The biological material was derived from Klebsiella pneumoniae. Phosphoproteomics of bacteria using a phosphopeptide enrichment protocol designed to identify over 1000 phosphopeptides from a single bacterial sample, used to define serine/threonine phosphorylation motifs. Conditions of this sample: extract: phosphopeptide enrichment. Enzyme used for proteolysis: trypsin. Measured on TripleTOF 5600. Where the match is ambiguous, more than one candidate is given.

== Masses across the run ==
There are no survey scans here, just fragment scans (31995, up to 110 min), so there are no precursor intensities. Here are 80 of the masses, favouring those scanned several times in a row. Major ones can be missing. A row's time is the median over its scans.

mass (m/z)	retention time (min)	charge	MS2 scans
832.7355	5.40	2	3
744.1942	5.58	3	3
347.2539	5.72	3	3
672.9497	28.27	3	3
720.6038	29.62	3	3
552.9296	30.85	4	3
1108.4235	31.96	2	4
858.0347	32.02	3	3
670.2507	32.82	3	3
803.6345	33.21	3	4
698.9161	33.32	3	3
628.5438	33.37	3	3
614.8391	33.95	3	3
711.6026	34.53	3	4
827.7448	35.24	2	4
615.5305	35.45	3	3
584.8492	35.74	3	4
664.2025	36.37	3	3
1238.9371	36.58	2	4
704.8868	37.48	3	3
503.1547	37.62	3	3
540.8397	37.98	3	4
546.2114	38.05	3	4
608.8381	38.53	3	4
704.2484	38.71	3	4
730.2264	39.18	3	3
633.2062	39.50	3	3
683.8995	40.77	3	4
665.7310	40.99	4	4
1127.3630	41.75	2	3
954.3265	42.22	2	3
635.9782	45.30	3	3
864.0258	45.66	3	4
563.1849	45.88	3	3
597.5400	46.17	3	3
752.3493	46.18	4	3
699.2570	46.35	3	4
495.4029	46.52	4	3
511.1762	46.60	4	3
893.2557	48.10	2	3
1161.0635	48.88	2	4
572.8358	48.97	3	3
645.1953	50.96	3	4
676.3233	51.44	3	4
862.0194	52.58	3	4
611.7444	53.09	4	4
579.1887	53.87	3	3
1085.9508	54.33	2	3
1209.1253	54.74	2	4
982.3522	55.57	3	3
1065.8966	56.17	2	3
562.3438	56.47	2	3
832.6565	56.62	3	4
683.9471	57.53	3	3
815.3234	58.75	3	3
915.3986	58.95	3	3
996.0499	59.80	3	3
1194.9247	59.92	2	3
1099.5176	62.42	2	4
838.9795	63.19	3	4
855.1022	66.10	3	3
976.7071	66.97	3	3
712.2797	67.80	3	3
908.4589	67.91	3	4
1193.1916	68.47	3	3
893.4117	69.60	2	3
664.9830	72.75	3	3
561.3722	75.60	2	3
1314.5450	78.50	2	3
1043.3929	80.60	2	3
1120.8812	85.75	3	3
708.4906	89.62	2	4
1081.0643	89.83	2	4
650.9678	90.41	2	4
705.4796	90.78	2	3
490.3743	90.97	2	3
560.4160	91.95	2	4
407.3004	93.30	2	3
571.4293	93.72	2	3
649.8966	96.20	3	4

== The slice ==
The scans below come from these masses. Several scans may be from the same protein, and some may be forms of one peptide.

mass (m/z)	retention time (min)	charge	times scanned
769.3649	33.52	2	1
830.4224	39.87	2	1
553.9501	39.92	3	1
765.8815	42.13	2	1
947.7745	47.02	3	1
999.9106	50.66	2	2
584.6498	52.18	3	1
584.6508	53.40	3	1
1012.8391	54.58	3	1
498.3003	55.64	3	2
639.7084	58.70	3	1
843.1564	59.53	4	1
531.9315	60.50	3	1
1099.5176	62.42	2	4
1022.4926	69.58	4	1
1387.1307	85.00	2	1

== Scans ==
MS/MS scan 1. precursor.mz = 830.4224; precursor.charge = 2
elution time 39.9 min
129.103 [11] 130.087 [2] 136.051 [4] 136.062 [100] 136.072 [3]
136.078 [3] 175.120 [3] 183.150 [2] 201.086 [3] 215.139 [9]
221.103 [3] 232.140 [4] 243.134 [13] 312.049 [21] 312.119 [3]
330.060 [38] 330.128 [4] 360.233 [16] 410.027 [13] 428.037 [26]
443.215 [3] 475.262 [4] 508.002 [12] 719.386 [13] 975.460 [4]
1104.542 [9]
Ions assigned: y3+ +GRK (360.233) | y4+ +N[Deamidated] (475.262) | y6+ +PF (719.386) | y10+ (1104.542) | b2+ +IE (243.134) | b4+ +EA (443.215) | y1-H2O+ (129.103) | y1-NH3+ (130.087) | a2+ (215.139) | internal EEA-H2O (312.119) | internal EEA (330.128)
Putative peptide: IEEALGEQAPFN[Deamidated]GRK, 0.90

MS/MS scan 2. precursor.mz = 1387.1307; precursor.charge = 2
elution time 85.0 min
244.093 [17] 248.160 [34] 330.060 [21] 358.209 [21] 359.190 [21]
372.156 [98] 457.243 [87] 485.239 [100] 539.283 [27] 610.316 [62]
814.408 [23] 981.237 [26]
Ions assigned: y2+ +TK (248.160) | y4+ +YQ (539.283) | y5+ +A (610.316) | y7+ +GF (814.408) | b3+ +[Gln->pyro-Glu]-QYP (372.156) | b4+ +I (485.239) | y3-H2O+ (358.209) | y3-NH3+ (359.190) | a4+ (457.243)
Putative peptide: [Gln->pyro-Glu]-QYPIVSIEDGLDESDWEGFAYQTK, 0.90

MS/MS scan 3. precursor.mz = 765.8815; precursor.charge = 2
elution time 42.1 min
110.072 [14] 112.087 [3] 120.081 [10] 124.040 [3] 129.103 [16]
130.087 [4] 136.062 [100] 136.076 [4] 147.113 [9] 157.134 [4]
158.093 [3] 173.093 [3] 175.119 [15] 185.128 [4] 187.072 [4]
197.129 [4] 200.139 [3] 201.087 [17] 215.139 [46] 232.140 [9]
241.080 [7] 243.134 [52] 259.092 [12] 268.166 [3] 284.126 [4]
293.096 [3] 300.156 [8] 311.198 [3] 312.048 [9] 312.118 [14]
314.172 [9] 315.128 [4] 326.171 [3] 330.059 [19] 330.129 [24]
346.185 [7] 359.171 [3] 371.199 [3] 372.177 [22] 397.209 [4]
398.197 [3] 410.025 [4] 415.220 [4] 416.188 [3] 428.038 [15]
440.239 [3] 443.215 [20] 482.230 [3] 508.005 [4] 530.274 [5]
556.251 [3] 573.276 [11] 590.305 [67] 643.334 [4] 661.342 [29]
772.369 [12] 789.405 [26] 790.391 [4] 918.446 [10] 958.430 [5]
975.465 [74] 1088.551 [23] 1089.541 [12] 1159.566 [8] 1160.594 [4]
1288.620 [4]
Compared with scan 1, the neutral mass is about 129.08 Da lighter. Recurring here: scan 1's b2+ and b4+. Shifted by that mass: scan 1's y4+ to 346.185 (y3+ here), y6+ to 590.305 (y5+ here), y10+ to 975.465 (y9+ here).
Ions assigned: y1+ +R (175.119) | y2+ +G (232.140) | y3+ +N (346.185) | y5+ +PF (590.305) | y6+ +A (661.342) | y7+ +Q (789.405) | y8+ +E (918.446) | y9+ +G (975.465) | y10+ +L (1088.551) | y12+ +EA (1288.620) | b2+ +IE (243.134) | b3+ +E (372.177) | b4+ +A (443.215) | y1-NH3+ (158.093) | y5-NH3+ (573.276) | y7-NH3+ (772.369) | y9-NH3+ (958.430) | a2+ (215.139) | a4+ (415.220) | internal AL-CO (157.134) | internal EA-CO (173.093) | internal AL (185.128) | internal GE (187.072) | internal EA (201.087) | internal EE-H2O (241.080) | internal EE (259.092) | internal LGE (300.156) | internal EEA-H2O (312.118) | internal EAL (314.172) | internal GEQ (315.128) | internal EEA (330.129) | internal PFN (359.171) | imm(R-NH3) (112.087) | imm(F) (120.081)
Putative peptide: IEEALGEQAPFNGR, 0.99

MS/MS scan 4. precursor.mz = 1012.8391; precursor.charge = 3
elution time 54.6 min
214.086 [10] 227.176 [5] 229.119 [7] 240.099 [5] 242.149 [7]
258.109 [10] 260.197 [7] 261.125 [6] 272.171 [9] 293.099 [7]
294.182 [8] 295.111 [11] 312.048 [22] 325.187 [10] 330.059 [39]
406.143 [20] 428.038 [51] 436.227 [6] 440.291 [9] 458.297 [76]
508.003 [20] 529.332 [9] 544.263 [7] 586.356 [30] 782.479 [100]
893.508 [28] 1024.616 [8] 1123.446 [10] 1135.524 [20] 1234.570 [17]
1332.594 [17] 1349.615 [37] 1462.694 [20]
Ions assigned: y2+ +LK (260.197) | y4+ +PT (458.297) | y5+ +A (529.332) | y6+ +G (586.356) | y8+ +PV (782.479) | b2+ +II (227.176) | b11+ (1135.524) | b12+ +V (1234.570) | b13+ +D (1349.615) | b14+ +I (1462.694) | y4-H2O+ (440.291) | y9-NH3+ (893.508) | b13-NH3+ (1332.594) | internal DI (229.119) | internal QE-H2O (240.099) | internal IQ (242.149) | internal QE (258.109) | internal M[Oxidation]I (261.125) | internal FM[Oxidation] (295.111) | internal QPV (325.187)
Putative peptide: IINGGEHADNNVDIQEFM[Oxidation]IQPVGAPTLK, 0.90

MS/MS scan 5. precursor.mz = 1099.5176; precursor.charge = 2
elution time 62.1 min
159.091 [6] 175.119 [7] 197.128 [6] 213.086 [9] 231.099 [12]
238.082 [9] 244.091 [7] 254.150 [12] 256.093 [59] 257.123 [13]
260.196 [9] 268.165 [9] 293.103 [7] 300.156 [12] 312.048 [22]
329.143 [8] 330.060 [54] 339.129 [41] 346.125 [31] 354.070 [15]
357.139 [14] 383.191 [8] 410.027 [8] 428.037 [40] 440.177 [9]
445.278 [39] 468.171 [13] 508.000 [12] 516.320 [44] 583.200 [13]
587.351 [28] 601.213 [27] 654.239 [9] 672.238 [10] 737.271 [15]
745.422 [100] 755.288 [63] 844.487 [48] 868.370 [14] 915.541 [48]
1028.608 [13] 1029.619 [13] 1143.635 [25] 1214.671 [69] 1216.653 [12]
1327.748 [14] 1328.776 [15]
Ions assigned: y2+ +IK (260.196) | y4+ +GQ (445.278) | y6+ +AA (587.351) | y8+ +GT (745.422) | y9+ +V (844.487) | y11+ +LA (1028.608) | y12+ +D (1143.635) | y13+ +A (1214.671) | y14+ +I (1327.748) | b3+ +S[Phospho]GE (354.070) | b3-H3PO4+ (256.093) | b4-H3PO4+ (357.139) | b6-H3PO4+ (601.213) | internal ET-H2O (213.086) | internal ET (231.099) | internal AGQ (257.123) | internal IAD (300.156) | internal TED (346.125) | y11+ isotope (1029.619)
Putative peptide: S[Phospho]GETEDATIADLAVGTAAGQIK, 0.95

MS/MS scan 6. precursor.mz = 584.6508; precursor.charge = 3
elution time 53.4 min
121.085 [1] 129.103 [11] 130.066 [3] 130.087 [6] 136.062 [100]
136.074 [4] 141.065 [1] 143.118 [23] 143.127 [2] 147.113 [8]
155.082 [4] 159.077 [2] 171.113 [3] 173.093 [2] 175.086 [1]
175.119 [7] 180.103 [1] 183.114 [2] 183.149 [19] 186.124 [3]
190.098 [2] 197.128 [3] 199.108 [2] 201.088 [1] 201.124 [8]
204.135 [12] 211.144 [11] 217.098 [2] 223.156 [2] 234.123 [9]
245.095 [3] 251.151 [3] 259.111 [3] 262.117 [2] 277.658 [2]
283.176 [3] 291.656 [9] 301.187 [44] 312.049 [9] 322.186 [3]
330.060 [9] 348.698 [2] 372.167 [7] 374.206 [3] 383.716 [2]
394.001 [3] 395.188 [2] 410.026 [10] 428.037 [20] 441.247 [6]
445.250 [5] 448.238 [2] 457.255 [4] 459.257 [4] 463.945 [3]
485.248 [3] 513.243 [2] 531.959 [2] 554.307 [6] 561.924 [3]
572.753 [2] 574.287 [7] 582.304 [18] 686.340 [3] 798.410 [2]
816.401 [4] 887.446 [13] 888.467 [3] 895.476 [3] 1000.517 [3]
Ions assigned: y1+ +K (147.113) | y2+ +G (204.135) | y3+ +P (301.187) | y5+ +GT (459.257) | y6+ +N[Deamidated] (574.287) | y8+ +EL (816.401) | y9+ +A (887.446) | y10+ +I (1000.517) | y13++ +YAH (686.340) | b2+ +GL (171.113) | y1-H2O+ (129.103) | y1-NH3+ (130.087) | y2-H2O+ (186.124) | y3-H2O+ (283.176) | y5-H2O+ (441.247) | y8-H2O+ (798.410) | a2+ (143.118) | internal AHI (322.186) | internal YAH (372.167) | internal PLY (374.206) | internal LYAH (485.248) | internal PLYAH (582.304) | imm(Y) (136.074)
Putative peptide: GLPLYAHIAELN[Deamidated]GTPGK, 0.99

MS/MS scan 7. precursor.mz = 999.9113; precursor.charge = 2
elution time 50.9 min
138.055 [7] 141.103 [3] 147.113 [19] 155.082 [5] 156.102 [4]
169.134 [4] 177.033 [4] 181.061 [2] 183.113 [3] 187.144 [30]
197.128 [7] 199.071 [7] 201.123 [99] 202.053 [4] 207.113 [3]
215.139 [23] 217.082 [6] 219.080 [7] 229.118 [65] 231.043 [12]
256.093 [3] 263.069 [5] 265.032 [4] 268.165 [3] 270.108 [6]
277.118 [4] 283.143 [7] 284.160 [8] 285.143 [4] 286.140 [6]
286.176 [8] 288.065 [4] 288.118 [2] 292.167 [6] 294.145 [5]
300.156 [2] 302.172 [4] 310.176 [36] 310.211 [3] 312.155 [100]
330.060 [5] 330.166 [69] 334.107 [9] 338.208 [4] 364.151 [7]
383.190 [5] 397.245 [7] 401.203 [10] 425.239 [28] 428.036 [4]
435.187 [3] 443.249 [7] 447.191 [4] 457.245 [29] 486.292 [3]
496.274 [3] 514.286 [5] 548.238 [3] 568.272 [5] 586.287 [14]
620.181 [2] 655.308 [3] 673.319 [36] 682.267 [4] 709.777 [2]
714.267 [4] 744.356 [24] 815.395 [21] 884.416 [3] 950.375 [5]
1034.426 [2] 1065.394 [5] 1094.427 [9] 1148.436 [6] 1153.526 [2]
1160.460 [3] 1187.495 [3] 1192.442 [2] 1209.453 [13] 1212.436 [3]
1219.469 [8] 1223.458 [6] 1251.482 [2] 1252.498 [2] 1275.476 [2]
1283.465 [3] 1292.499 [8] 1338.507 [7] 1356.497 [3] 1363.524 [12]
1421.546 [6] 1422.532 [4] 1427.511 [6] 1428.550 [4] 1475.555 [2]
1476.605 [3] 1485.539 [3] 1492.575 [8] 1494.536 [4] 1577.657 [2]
Ions assigned: y1+ +K (147.113) | y2+ +Y (310.176) | y3+ +F (457.245) | y4+ +E (586.287) | y5+ +S (673.319) | y6+ +A (744.356) | y7+ +A (815.395) | y9+ +DC[Glutathione] (1338.507) | y10+ +M[Oxidation] (1485.539) | b2+ +DI (229.118) | b3+ +T (330.166) | b4+ +L (443.249) | b5+ +A (514.286) | y2-H2O+ (292.167) | y4-H2O+ (568.272) | y5-H2O+ (655.308) | y11-CH4SO+ (1492.575) | b3-H2O+ (312.155) | b4-H2O+ (425.239) | b5-H2O+ (496.274) | a2+ (201.123) | a3+ (302.172) | a5+ (486.292) | internal IT-CO (187.144) | internal IT-H2O (197.128) | internal SE-H2O (199.071) | internal IT (215.139) | internal SE (217.082) | internal AM[Oxidation] (219.080) | internal M[Oxidation]D (263.069) | internal TLA-H2O (268.165) | internal ASE-H2O (270.108) | internal EF (277.118) | internal TLA (286.176) | internal ASE (288.118) | internal AM[Oxidation]D (334.107) | internal SEF (364.151) | internal ASEF (435.187) | internal LAM[Oxidation]D (447.191)
Putative peptide: DITLAM[Oxidation]DC[Glutathione]AASEFYK, 0.90

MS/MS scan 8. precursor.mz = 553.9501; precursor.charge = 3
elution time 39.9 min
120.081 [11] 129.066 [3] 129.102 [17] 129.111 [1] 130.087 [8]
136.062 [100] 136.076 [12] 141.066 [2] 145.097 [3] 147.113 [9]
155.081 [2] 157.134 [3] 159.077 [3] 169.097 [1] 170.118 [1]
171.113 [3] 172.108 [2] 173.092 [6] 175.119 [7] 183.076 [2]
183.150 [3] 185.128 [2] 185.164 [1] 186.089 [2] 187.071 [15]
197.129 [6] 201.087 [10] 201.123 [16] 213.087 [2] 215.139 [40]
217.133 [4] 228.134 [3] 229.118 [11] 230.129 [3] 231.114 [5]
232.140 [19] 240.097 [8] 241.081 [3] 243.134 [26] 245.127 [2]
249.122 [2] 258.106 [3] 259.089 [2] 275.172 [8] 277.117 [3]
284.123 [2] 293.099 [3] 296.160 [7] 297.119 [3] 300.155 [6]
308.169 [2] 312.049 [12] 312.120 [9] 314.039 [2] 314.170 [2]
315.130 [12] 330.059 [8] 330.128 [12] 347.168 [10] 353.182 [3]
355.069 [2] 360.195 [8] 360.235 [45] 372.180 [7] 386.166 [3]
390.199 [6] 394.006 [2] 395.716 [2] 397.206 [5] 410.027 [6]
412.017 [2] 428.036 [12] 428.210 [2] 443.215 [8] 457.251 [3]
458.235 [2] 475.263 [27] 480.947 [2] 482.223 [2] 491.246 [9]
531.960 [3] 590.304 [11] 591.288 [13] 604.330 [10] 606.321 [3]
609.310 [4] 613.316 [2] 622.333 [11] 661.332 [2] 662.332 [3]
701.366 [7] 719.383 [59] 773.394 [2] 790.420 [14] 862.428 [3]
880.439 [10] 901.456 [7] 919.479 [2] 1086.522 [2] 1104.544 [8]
The same neutral mass as scan 1, at another charge and at about the same time. The peaks in common include scan 1's b2+, b4+, y3+, y4+, y6+ and y10+.
Ions assigned: y1+ +K (147.113) | y3+ +GR (360.235) | y4+ +N[Deamidated] (475.263) | y5+ +F (622.333) | y6+ +P (719.383) | y6++ (360.195) | y7+ +A (790.420) | y7++ (395.716) | y10+ +GEQ (1104.544) | y11++ +L (609.310) | b2+ +IE (243.134) | b3+ +E (372.180) | b4+ +A (443.215) | b6+ +LG (613.316) | y1-H2O+ (129.102) | y1-NH3+ (130.087) | y3-NH3++ (172.108) | y4-H2O+ (457.251) | y4-NH3+ (458.235) | y7-NH3+ (773.394) | y8-NH3+ (901.456) | y10-H2O+ (1086.522) | a2+ (215.139) | internal EAL-H2O (296.160) | internal GEQ-H2O (297.119) | internal LGE (300.155) | internal EEA-H2O (312.120) | internal EAL (314.170) | internal GEQ (315.130) | internal EEA (330.128) | internal GEQA (386.166) | imm(F) (120.081)
Putative peptide: IEEALGEQAPFN[Deamidated]GRK, 0.99

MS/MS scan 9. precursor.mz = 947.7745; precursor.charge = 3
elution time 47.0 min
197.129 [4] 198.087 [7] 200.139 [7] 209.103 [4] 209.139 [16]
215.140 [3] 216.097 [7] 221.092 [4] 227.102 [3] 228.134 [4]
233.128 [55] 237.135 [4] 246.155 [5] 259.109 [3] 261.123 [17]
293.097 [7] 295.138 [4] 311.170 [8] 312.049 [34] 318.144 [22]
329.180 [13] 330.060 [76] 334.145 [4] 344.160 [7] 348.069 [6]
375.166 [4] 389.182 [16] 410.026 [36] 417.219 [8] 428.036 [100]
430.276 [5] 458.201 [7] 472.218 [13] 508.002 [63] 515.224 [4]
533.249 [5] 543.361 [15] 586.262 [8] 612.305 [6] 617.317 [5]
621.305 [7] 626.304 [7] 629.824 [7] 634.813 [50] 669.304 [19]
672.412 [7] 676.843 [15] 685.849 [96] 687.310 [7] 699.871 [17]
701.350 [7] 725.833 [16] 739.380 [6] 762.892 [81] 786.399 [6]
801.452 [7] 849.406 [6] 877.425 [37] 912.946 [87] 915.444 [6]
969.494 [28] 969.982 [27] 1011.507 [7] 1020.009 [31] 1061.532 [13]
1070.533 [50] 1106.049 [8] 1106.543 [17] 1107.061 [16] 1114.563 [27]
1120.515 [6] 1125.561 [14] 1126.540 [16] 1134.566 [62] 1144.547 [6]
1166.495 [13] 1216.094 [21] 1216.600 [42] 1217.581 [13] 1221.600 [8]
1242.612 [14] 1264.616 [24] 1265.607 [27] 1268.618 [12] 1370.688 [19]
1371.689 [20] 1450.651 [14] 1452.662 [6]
Ions assigned: y2+ +AR (246.155) | y4+ +AI (430.276) | y5+ +L (543.361) | y6+ +E (672.412) | y7+ +E (801.452) | y10+ +PSE (1114.563) | y11+ +Q (1242.612) | y12++ +R (699.871) | b3+ +GGT (216.097) | y14-H3PO4++ (762.892) | y17-H3PO4++ (877.425) | y18-H3PO4++ (912.946) | y19-H3PO4++ (969.494) | y20-H3PO4++ (1020.009) | y21-H3PO4++ (1070.533) | y22-H3PO4++ (1106.049) | y23-H3PO4++ (1134.566) | y24-H3PO4++ (1216.094) | y25-H3PO4++ (1264.616) | b3-H2O+ (198.087) | b4-H2O+ (295.138) | b5-H2O+ (458.201) | b6-H2O+ (515.224) | b7-H2O+ (586.262) | b8-H2O+ (687.310) | internal PYG (318.144) | internal PYGA (389.182) | y22-H3PO4++ isotope (1106.543) | y24-H3PO4++ isotope (1216.600)
Putative peptide: GGTPYGATTIAGGDGS[Phospho]RQPSEEELAIAR, 0.98

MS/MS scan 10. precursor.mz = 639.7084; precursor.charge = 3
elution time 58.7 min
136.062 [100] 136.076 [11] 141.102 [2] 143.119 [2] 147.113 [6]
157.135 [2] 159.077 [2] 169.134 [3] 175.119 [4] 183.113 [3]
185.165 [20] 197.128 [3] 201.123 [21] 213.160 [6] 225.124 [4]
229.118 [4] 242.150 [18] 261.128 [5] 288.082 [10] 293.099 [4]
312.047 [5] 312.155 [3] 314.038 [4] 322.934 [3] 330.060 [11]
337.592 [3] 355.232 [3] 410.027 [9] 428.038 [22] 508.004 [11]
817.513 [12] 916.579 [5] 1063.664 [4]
Ions assigned: y1+ +K (147.113) | y7+ (817.513) | y8+ +V (916.579) | y9+ +F (1063.664) | b2+ +IQ (242.150) | b3+ +L (355.232) | b2-NH3+ (225.124)
Putative peptide: IQLVGDDLFVTNTKILK, 0.90

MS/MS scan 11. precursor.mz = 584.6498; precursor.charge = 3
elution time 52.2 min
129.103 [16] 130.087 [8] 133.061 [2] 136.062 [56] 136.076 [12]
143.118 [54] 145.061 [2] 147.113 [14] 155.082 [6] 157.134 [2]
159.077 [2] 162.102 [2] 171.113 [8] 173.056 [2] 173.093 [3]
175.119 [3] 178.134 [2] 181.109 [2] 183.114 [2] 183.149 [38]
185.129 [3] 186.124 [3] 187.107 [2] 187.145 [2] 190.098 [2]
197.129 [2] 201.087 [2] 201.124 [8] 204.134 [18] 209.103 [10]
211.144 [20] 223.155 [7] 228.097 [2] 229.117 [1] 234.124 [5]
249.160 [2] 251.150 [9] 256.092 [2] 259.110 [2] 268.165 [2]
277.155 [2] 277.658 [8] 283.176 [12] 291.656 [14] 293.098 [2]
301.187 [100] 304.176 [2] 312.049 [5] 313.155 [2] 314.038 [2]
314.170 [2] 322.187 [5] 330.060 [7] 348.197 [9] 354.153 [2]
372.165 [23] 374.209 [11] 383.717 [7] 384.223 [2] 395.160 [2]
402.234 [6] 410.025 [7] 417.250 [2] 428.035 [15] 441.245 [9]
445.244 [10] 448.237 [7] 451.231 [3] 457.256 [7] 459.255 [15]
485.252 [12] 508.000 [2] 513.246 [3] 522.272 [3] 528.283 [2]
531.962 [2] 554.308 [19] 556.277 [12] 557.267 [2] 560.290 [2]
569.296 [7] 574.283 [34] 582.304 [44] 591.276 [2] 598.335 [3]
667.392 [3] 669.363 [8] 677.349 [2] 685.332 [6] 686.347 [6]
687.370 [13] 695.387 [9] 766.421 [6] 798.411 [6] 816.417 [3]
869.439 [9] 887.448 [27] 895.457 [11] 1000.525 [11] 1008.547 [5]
The same precursor as scan 6. Recurring here: scan 6's y2+, y3+, y5+, y6+, y8+, y9+, y10+ and y13++.
Ions assigned: y1+ +K (147.113) | y2+ +G (204.134) | y3+ +P (301.187) | y4+ +T (402.234) | y5+ +G (459.255) | y6+ +N[Deamidated] (574.283) | y7+ +L (687.370) | y8+ +E (816.417) | y9+ +A (887.448) | y10+ +I (1000.525) | y11++ +H (569.296) | y13++ +YA (686.347) | b2+ +GL (171.113) | b3+ +P (268.165) | y1-H2O+ (129.103) | y1-NH3+ (130.087) | y2-H2O+ (186.124) | y2-NH3+ (187.107) | y3-H2O+ (283.176) | y4-H2O+ (384.223) | y5-H2O+ (441.245) | y6-H2O+ (556.277) | y7-H2O+ (669.363) | y9-H2O+ (869.439) | y11-H2O++ (560.290) | y13-H2O++ (677.349) | a2+ (143.118) | internal N[Deamidated]G-CO (145.061) | internal PG (155.082) | internal IA-CO (157.134) | internal GT (159.077) | internal N[Deamidated]G (173.056) | internal AE-CO (173.093) | internal AH-CO (181.109) | internal LP-CO (183.149) | internal IA (185.129) | internal AE (201.087) | internal LN[Deamidated]-CO (201.124) | internal AH (209.103) | internal LP (211.144) | internal HI-CO (223.155) | internal LN[Deamidated] (229.117) | internal LY-CO (249.160) | internal HI (251.150) | internal LY (277.155) | internal IAE (314.170) | internal AHI (322.187) | internal YAH (372.165) | internal PLY (374.209) | internal PLYA (445.244) | internal HIAE (451.231) | internal LYAH (485.252) | internal PLYAH (582.304) | internal PLYAHI (695.387) | imm(Y) (136.076)
Putative peptide: GLPLYAHIAELN[Deamidated]GTPGK, 0.99

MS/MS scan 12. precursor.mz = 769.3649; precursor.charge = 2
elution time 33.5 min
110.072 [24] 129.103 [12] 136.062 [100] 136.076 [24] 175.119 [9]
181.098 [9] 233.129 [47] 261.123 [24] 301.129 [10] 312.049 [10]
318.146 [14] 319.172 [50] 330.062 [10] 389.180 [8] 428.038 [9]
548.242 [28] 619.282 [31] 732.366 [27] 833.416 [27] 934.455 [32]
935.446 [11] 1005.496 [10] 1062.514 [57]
Ions assigned: y1+ +R (175.119) | y3+ +GS (319.172) | y6+ +GGD (548.242) | y7+ +A (619.282) | y8+ +I (732.366) | y9+ +T (833.416) | y10+ +T (934.455) | y11+ +A (1005.496) | y12+ +G (1062.514) | internal PY-CO (233.129) | internal PY (261.123) | internal PYG (318.146) | internal PYGA (389.180) | imm(Y) (136.076)
Putative peptide: GGTPYGATTIAGGDGSR, 0.99

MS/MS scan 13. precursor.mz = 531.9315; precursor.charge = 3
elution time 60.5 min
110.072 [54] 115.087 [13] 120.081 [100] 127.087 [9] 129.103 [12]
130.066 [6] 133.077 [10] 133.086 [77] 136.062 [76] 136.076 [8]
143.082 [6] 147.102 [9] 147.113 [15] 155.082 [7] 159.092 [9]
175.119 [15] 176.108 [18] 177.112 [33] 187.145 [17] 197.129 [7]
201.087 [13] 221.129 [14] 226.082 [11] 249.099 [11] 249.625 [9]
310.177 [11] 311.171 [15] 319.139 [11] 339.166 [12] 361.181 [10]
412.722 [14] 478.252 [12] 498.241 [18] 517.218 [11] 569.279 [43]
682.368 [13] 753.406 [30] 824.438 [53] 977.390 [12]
Ions assigned: y1+ +R (175.119) | y3+ +GE (361.181) | y4+ +H (498.241) | y4++ (249.625) | y5+ +A (569.279) | y6+ +I (682.368) | y7+ +A (753.406) | y8+ +A (824.438) | y8++ (412.722) | internal AA-CO (115.087) | internal AA (143.082) | imm(H) (110.072) | imm(F) (120.081)
Putative peptide: FT[Phospho]LSQLAAIAHGER, 0.60; else FTLS[Phospho]QLAAIAHGER, 0.35
Too few site-determining ions to place the modification firmly.

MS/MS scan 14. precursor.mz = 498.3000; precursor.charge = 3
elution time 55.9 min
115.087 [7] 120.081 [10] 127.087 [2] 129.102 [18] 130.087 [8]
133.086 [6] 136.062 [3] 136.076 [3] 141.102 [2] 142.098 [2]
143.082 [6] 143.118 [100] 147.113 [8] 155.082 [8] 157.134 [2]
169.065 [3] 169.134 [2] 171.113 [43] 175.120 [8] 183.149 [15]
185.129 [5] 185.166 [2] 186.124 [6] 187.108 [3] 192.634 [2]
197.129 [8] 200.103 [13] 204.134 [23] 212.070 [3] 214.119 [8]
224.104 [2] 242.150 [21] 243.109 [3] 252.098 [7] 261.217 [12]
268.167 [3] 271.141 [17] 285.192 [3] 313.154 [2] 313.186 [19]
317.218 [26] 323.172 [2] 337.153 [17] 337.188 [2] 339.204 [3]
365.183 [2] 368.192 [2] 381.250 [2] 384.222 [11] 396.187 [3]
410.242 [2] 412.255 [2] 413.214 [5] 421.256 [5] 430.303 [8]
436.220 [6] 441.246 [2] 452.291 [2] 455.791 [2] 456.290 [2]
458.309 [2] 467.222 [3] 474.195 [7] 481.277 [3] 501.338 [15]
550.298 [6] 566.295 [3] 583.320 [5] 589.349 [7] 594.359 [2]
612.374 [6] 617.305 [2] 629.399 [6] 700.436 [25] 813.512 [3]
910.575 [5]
Ions assigned: y1+ +K (147.113) | y2+ +G (204.134) | y3+ +L (317.218) | y4+ +I (430.303) | y5+ +A (501.338) | y6+ +Q (629.399) | y7+ +A (700.436) | y8+ +I (813.512) | y9+ +P (910.575) | y9++ (455.791) | b2+ +AV (171.113) | b3+ +A (242.150) | b4+ +A (313.186) | b5+ +V (412.255) | b7+ +NG (583.320) | y1-H2O+ (129.102) | y1-NH3+ (130.087) | y2-H2O+ (186.124) | y2-NH3+ (187.108) | y6-NH3+ (612.374) | b7-NH3+ (566.295) | a2+ (143.118) | a4+ (285.192) | internal AA-CO (115.087) | internal GP-CO (127.087) | internal AA (143.082) | internal GP (155.082) | internal IA-CO (157.134) | internal IA (185.129) | internal AQ (200.103) | internal VN (214.119) | internal GPI (268.167) | internal VNG (271.141) | internal GPIA (339.204) | internal VNGP (368.192) | internal IAQA (384.222) | internal PIAQ (410.242) | internal PIAQA (481.277) | internal PIAQAI (594.359) | y9++ isotope (456.290)
Putative peptide: AVAAVNGPIAQAILGK, 0.99

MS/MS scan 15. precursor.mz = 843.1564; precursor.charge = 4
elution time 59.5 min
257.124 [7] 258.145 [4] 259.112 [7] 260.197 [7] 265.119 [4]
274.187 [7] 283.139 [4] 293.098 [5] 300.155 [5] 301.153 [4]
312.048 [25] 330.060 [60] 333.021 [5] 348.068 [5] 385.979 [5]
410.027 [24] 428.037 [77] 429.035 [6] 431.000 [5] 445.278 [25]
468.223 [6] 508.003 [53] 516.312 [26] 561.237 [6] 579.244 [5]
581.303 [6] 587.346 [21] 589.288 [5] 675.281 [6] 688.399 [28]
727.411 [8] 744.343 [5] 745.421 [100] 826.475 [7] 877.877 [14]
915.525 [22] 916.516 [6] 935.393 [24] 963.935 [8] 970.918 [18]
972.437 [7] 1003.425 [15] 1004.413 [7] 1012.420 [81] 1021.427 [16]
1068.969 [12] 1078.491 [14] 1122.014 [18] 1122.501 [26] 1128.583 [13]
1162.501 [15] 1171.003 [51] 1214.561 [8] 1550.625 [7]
Ions assigned: y2+ +IK (260.197) | y4+ +GQ (445.278) | y5+ +A (516.312) | y6+ +A (587.346) | y7+ +T (688.399) | y8+ +G (745.421) | y10+ +AV (915.525) | b6+ (579.244) | b16++ (877.877) | b17++ +D (935.393) | b18++ +A (970.918) | b19++ +T (1021.427) | b22++ +IAD (1171.003) | y8-H2O+ (727.411) | y9-H2O+ (826.475) | y23-H3PO4++ (1128.583) | b6-H2O+ (561.237) | b19-H3PO4++ (972.437) | b19-H2O++ (1012.420) | b20-H2O++ (1068.969) | b22-H3PO4++ (1122.014) | b22-NH3++ (1162.501) | internal AGQ (257.124) | internal VGT (258.145) | internal YT (265.119) | internal IAD (300.155) | internal GTAA (301.153)
Putative peptide: DAGYTAVISHRS[Phospho]GETEDATIADLAVGTAAGQIK at M+1, 0.40; else DAGYTAVIS[Phospho]HRSGETEDATIADLAVGTAAGQIK at M+1, 0.35; else DAGYTAVISHRSGET[Phospho]EDATIADLAVGTAAGQIK at M+1, 0.10
Too few site-determining ions to place the modification firmly.

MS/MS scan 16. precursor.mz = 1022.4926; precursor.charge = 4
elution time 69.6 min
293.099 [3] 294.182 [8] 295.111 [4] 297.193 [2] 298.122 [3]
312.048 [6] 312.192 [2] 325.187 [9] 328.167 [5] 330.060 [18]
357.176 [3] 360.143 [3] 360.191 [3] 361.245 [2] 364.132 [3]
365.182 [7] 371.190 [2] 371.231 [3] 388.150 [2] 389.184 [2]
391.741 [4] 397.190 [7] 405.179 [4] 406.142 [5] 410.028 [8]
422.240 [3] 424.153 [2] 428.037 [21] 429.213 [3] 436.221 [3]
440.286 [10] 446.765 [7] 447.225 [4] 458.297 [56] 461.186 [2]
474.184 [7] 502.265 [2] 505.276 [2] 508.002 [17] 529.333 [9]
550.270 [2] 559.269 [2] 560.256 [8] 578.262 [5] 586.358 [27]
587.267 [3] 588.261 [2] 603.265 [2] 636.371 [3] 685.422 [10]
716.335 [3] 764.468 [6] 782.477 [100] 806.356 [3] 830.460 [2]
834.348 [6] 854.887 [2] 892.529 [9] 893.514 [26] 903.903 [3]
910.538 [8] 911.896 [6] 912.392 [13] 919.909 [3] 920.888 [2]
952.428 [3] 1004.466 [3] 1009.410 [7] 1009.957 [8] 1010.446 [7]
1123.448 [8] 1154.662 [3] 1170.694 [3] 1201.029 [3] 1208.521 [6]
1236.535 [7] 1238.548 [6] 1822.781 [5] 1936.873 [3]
Against scan 4, the neutral mass is about 1050.45 Da heavier. Recurring here: that scan's y4+, y5+, y6+ and y8+.
Ions assigned: y3+ +TLK (361.245) | y4+ +P (458.297) | y5+ +A (529.333) | y6+ +G (586.358) | y7+ +V (685.422) | y8+ +P (782.477) | y8++ (391.741) | y9+ +Q (910.538) | y11+ +MI (1154.662) | b5+ (578.262) | b7+ +PM (806.356) | b22++ (1208.521) | y4-H2O+ (440.286) | y8-H2O+ (764.468) | y9-H2O+ (892.529) | y9-NH3+ (893.514) | y9-H2O++ (446.765) | b3-H2O+ (364.132) | b4-H2O+ (461.186) | b5-H2O+ (560.256) | a5+ (550.270) | internal PVP (294.182) | internal PTL (312.192) | internal QPV (325.187) | internal MPV (328.167) | internal DIQ (357.176) | internal IQE (371.190) | internal QEF (405.179) | internal PVGAP (422.240) | internal PMM[Oxidation]NI (603.265)
Putative peptide: YSMPVPMM[Oxidation]NIINGGEHADNNVDIQEFMIQPVGAPTLK, 0.80; else YSMPVPM[Oxidation]MNIINGGEHADNNVDIQEFMIQPVGAPTLK, 0.10
Too few site-determining ions to place the modification firmly.

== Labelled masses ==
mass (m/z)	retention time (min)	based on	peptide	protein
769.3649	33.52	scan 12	GGTPYGATTIAGGDGSR	wrbA
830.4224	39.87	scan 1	IEEALGEQAPFN[Deamidated]GRK	eno
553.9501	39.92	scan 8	IEEALGEQAPFN[Deamidated]GRK	eno
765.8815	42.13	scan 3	IEEALGEQAPFNGR	eno
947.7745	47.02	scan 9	GGTPYGATTIAGGDGS[Phospho]RQPSEEELAIAR	wrbA
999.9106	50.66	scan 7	DITLAM[Oxidation]DC[Glutathione]AASEFYK	eno
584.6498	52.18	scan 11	GLPLYAHIAELN[Deamidated]GTPGK	eno
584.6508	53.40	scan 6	GLPLYAHIAELN[Deamidated]GTPGK	eno
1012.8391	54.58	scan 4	IINGGEHADNNVDIQEFM[Oxidation]IQPVGAPTLK	eno
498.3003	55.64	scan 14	AVAAVNGPIAQAILGK	eno
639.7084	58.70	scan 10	IQLVGDDLFVTNTKILK	eno
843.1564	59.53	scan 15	DAGYTAVISHRS[Phospho]GETEDATIADLAVGTAAGQIK at M+1 (site uncertain)	eno
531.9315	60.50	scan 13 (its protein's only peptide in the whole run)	FT[Phospho]LSQLAAIAHGER (site uncertain)	murF (rests on one peptide)
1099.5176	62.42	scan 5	S[Phospho]GETEDATIADLAVGTAAGQIK	eno
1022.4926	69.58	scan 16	YSMPVPMM[Oxidation]NIINGGEHADNNVDIQEFMIQPVGAPTLK (site uncertain)	eno
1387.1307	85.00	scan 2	[Gln->pyro-Glu]-QYPIVSIEDGLDESDWEGFAYQTK	eno

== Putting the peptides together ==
- Scans 1, 2, 3, 4, 5, 6, 7, 8, 10, 11, 14, 15 and 16: 11 peptides of Enolase (eno, A6TD53). These scans cover residues 67-82, 127-180, 240-254, 283-306, 312-328, 361-393 and 412-426 of its 432 residues.
- Scans 9 and 12: 2 peptides of NAD(P)H dehydrogenase (quinone) (wrbA, A0A927HSP7). These scans cover residues 157-184 of its 199 residues.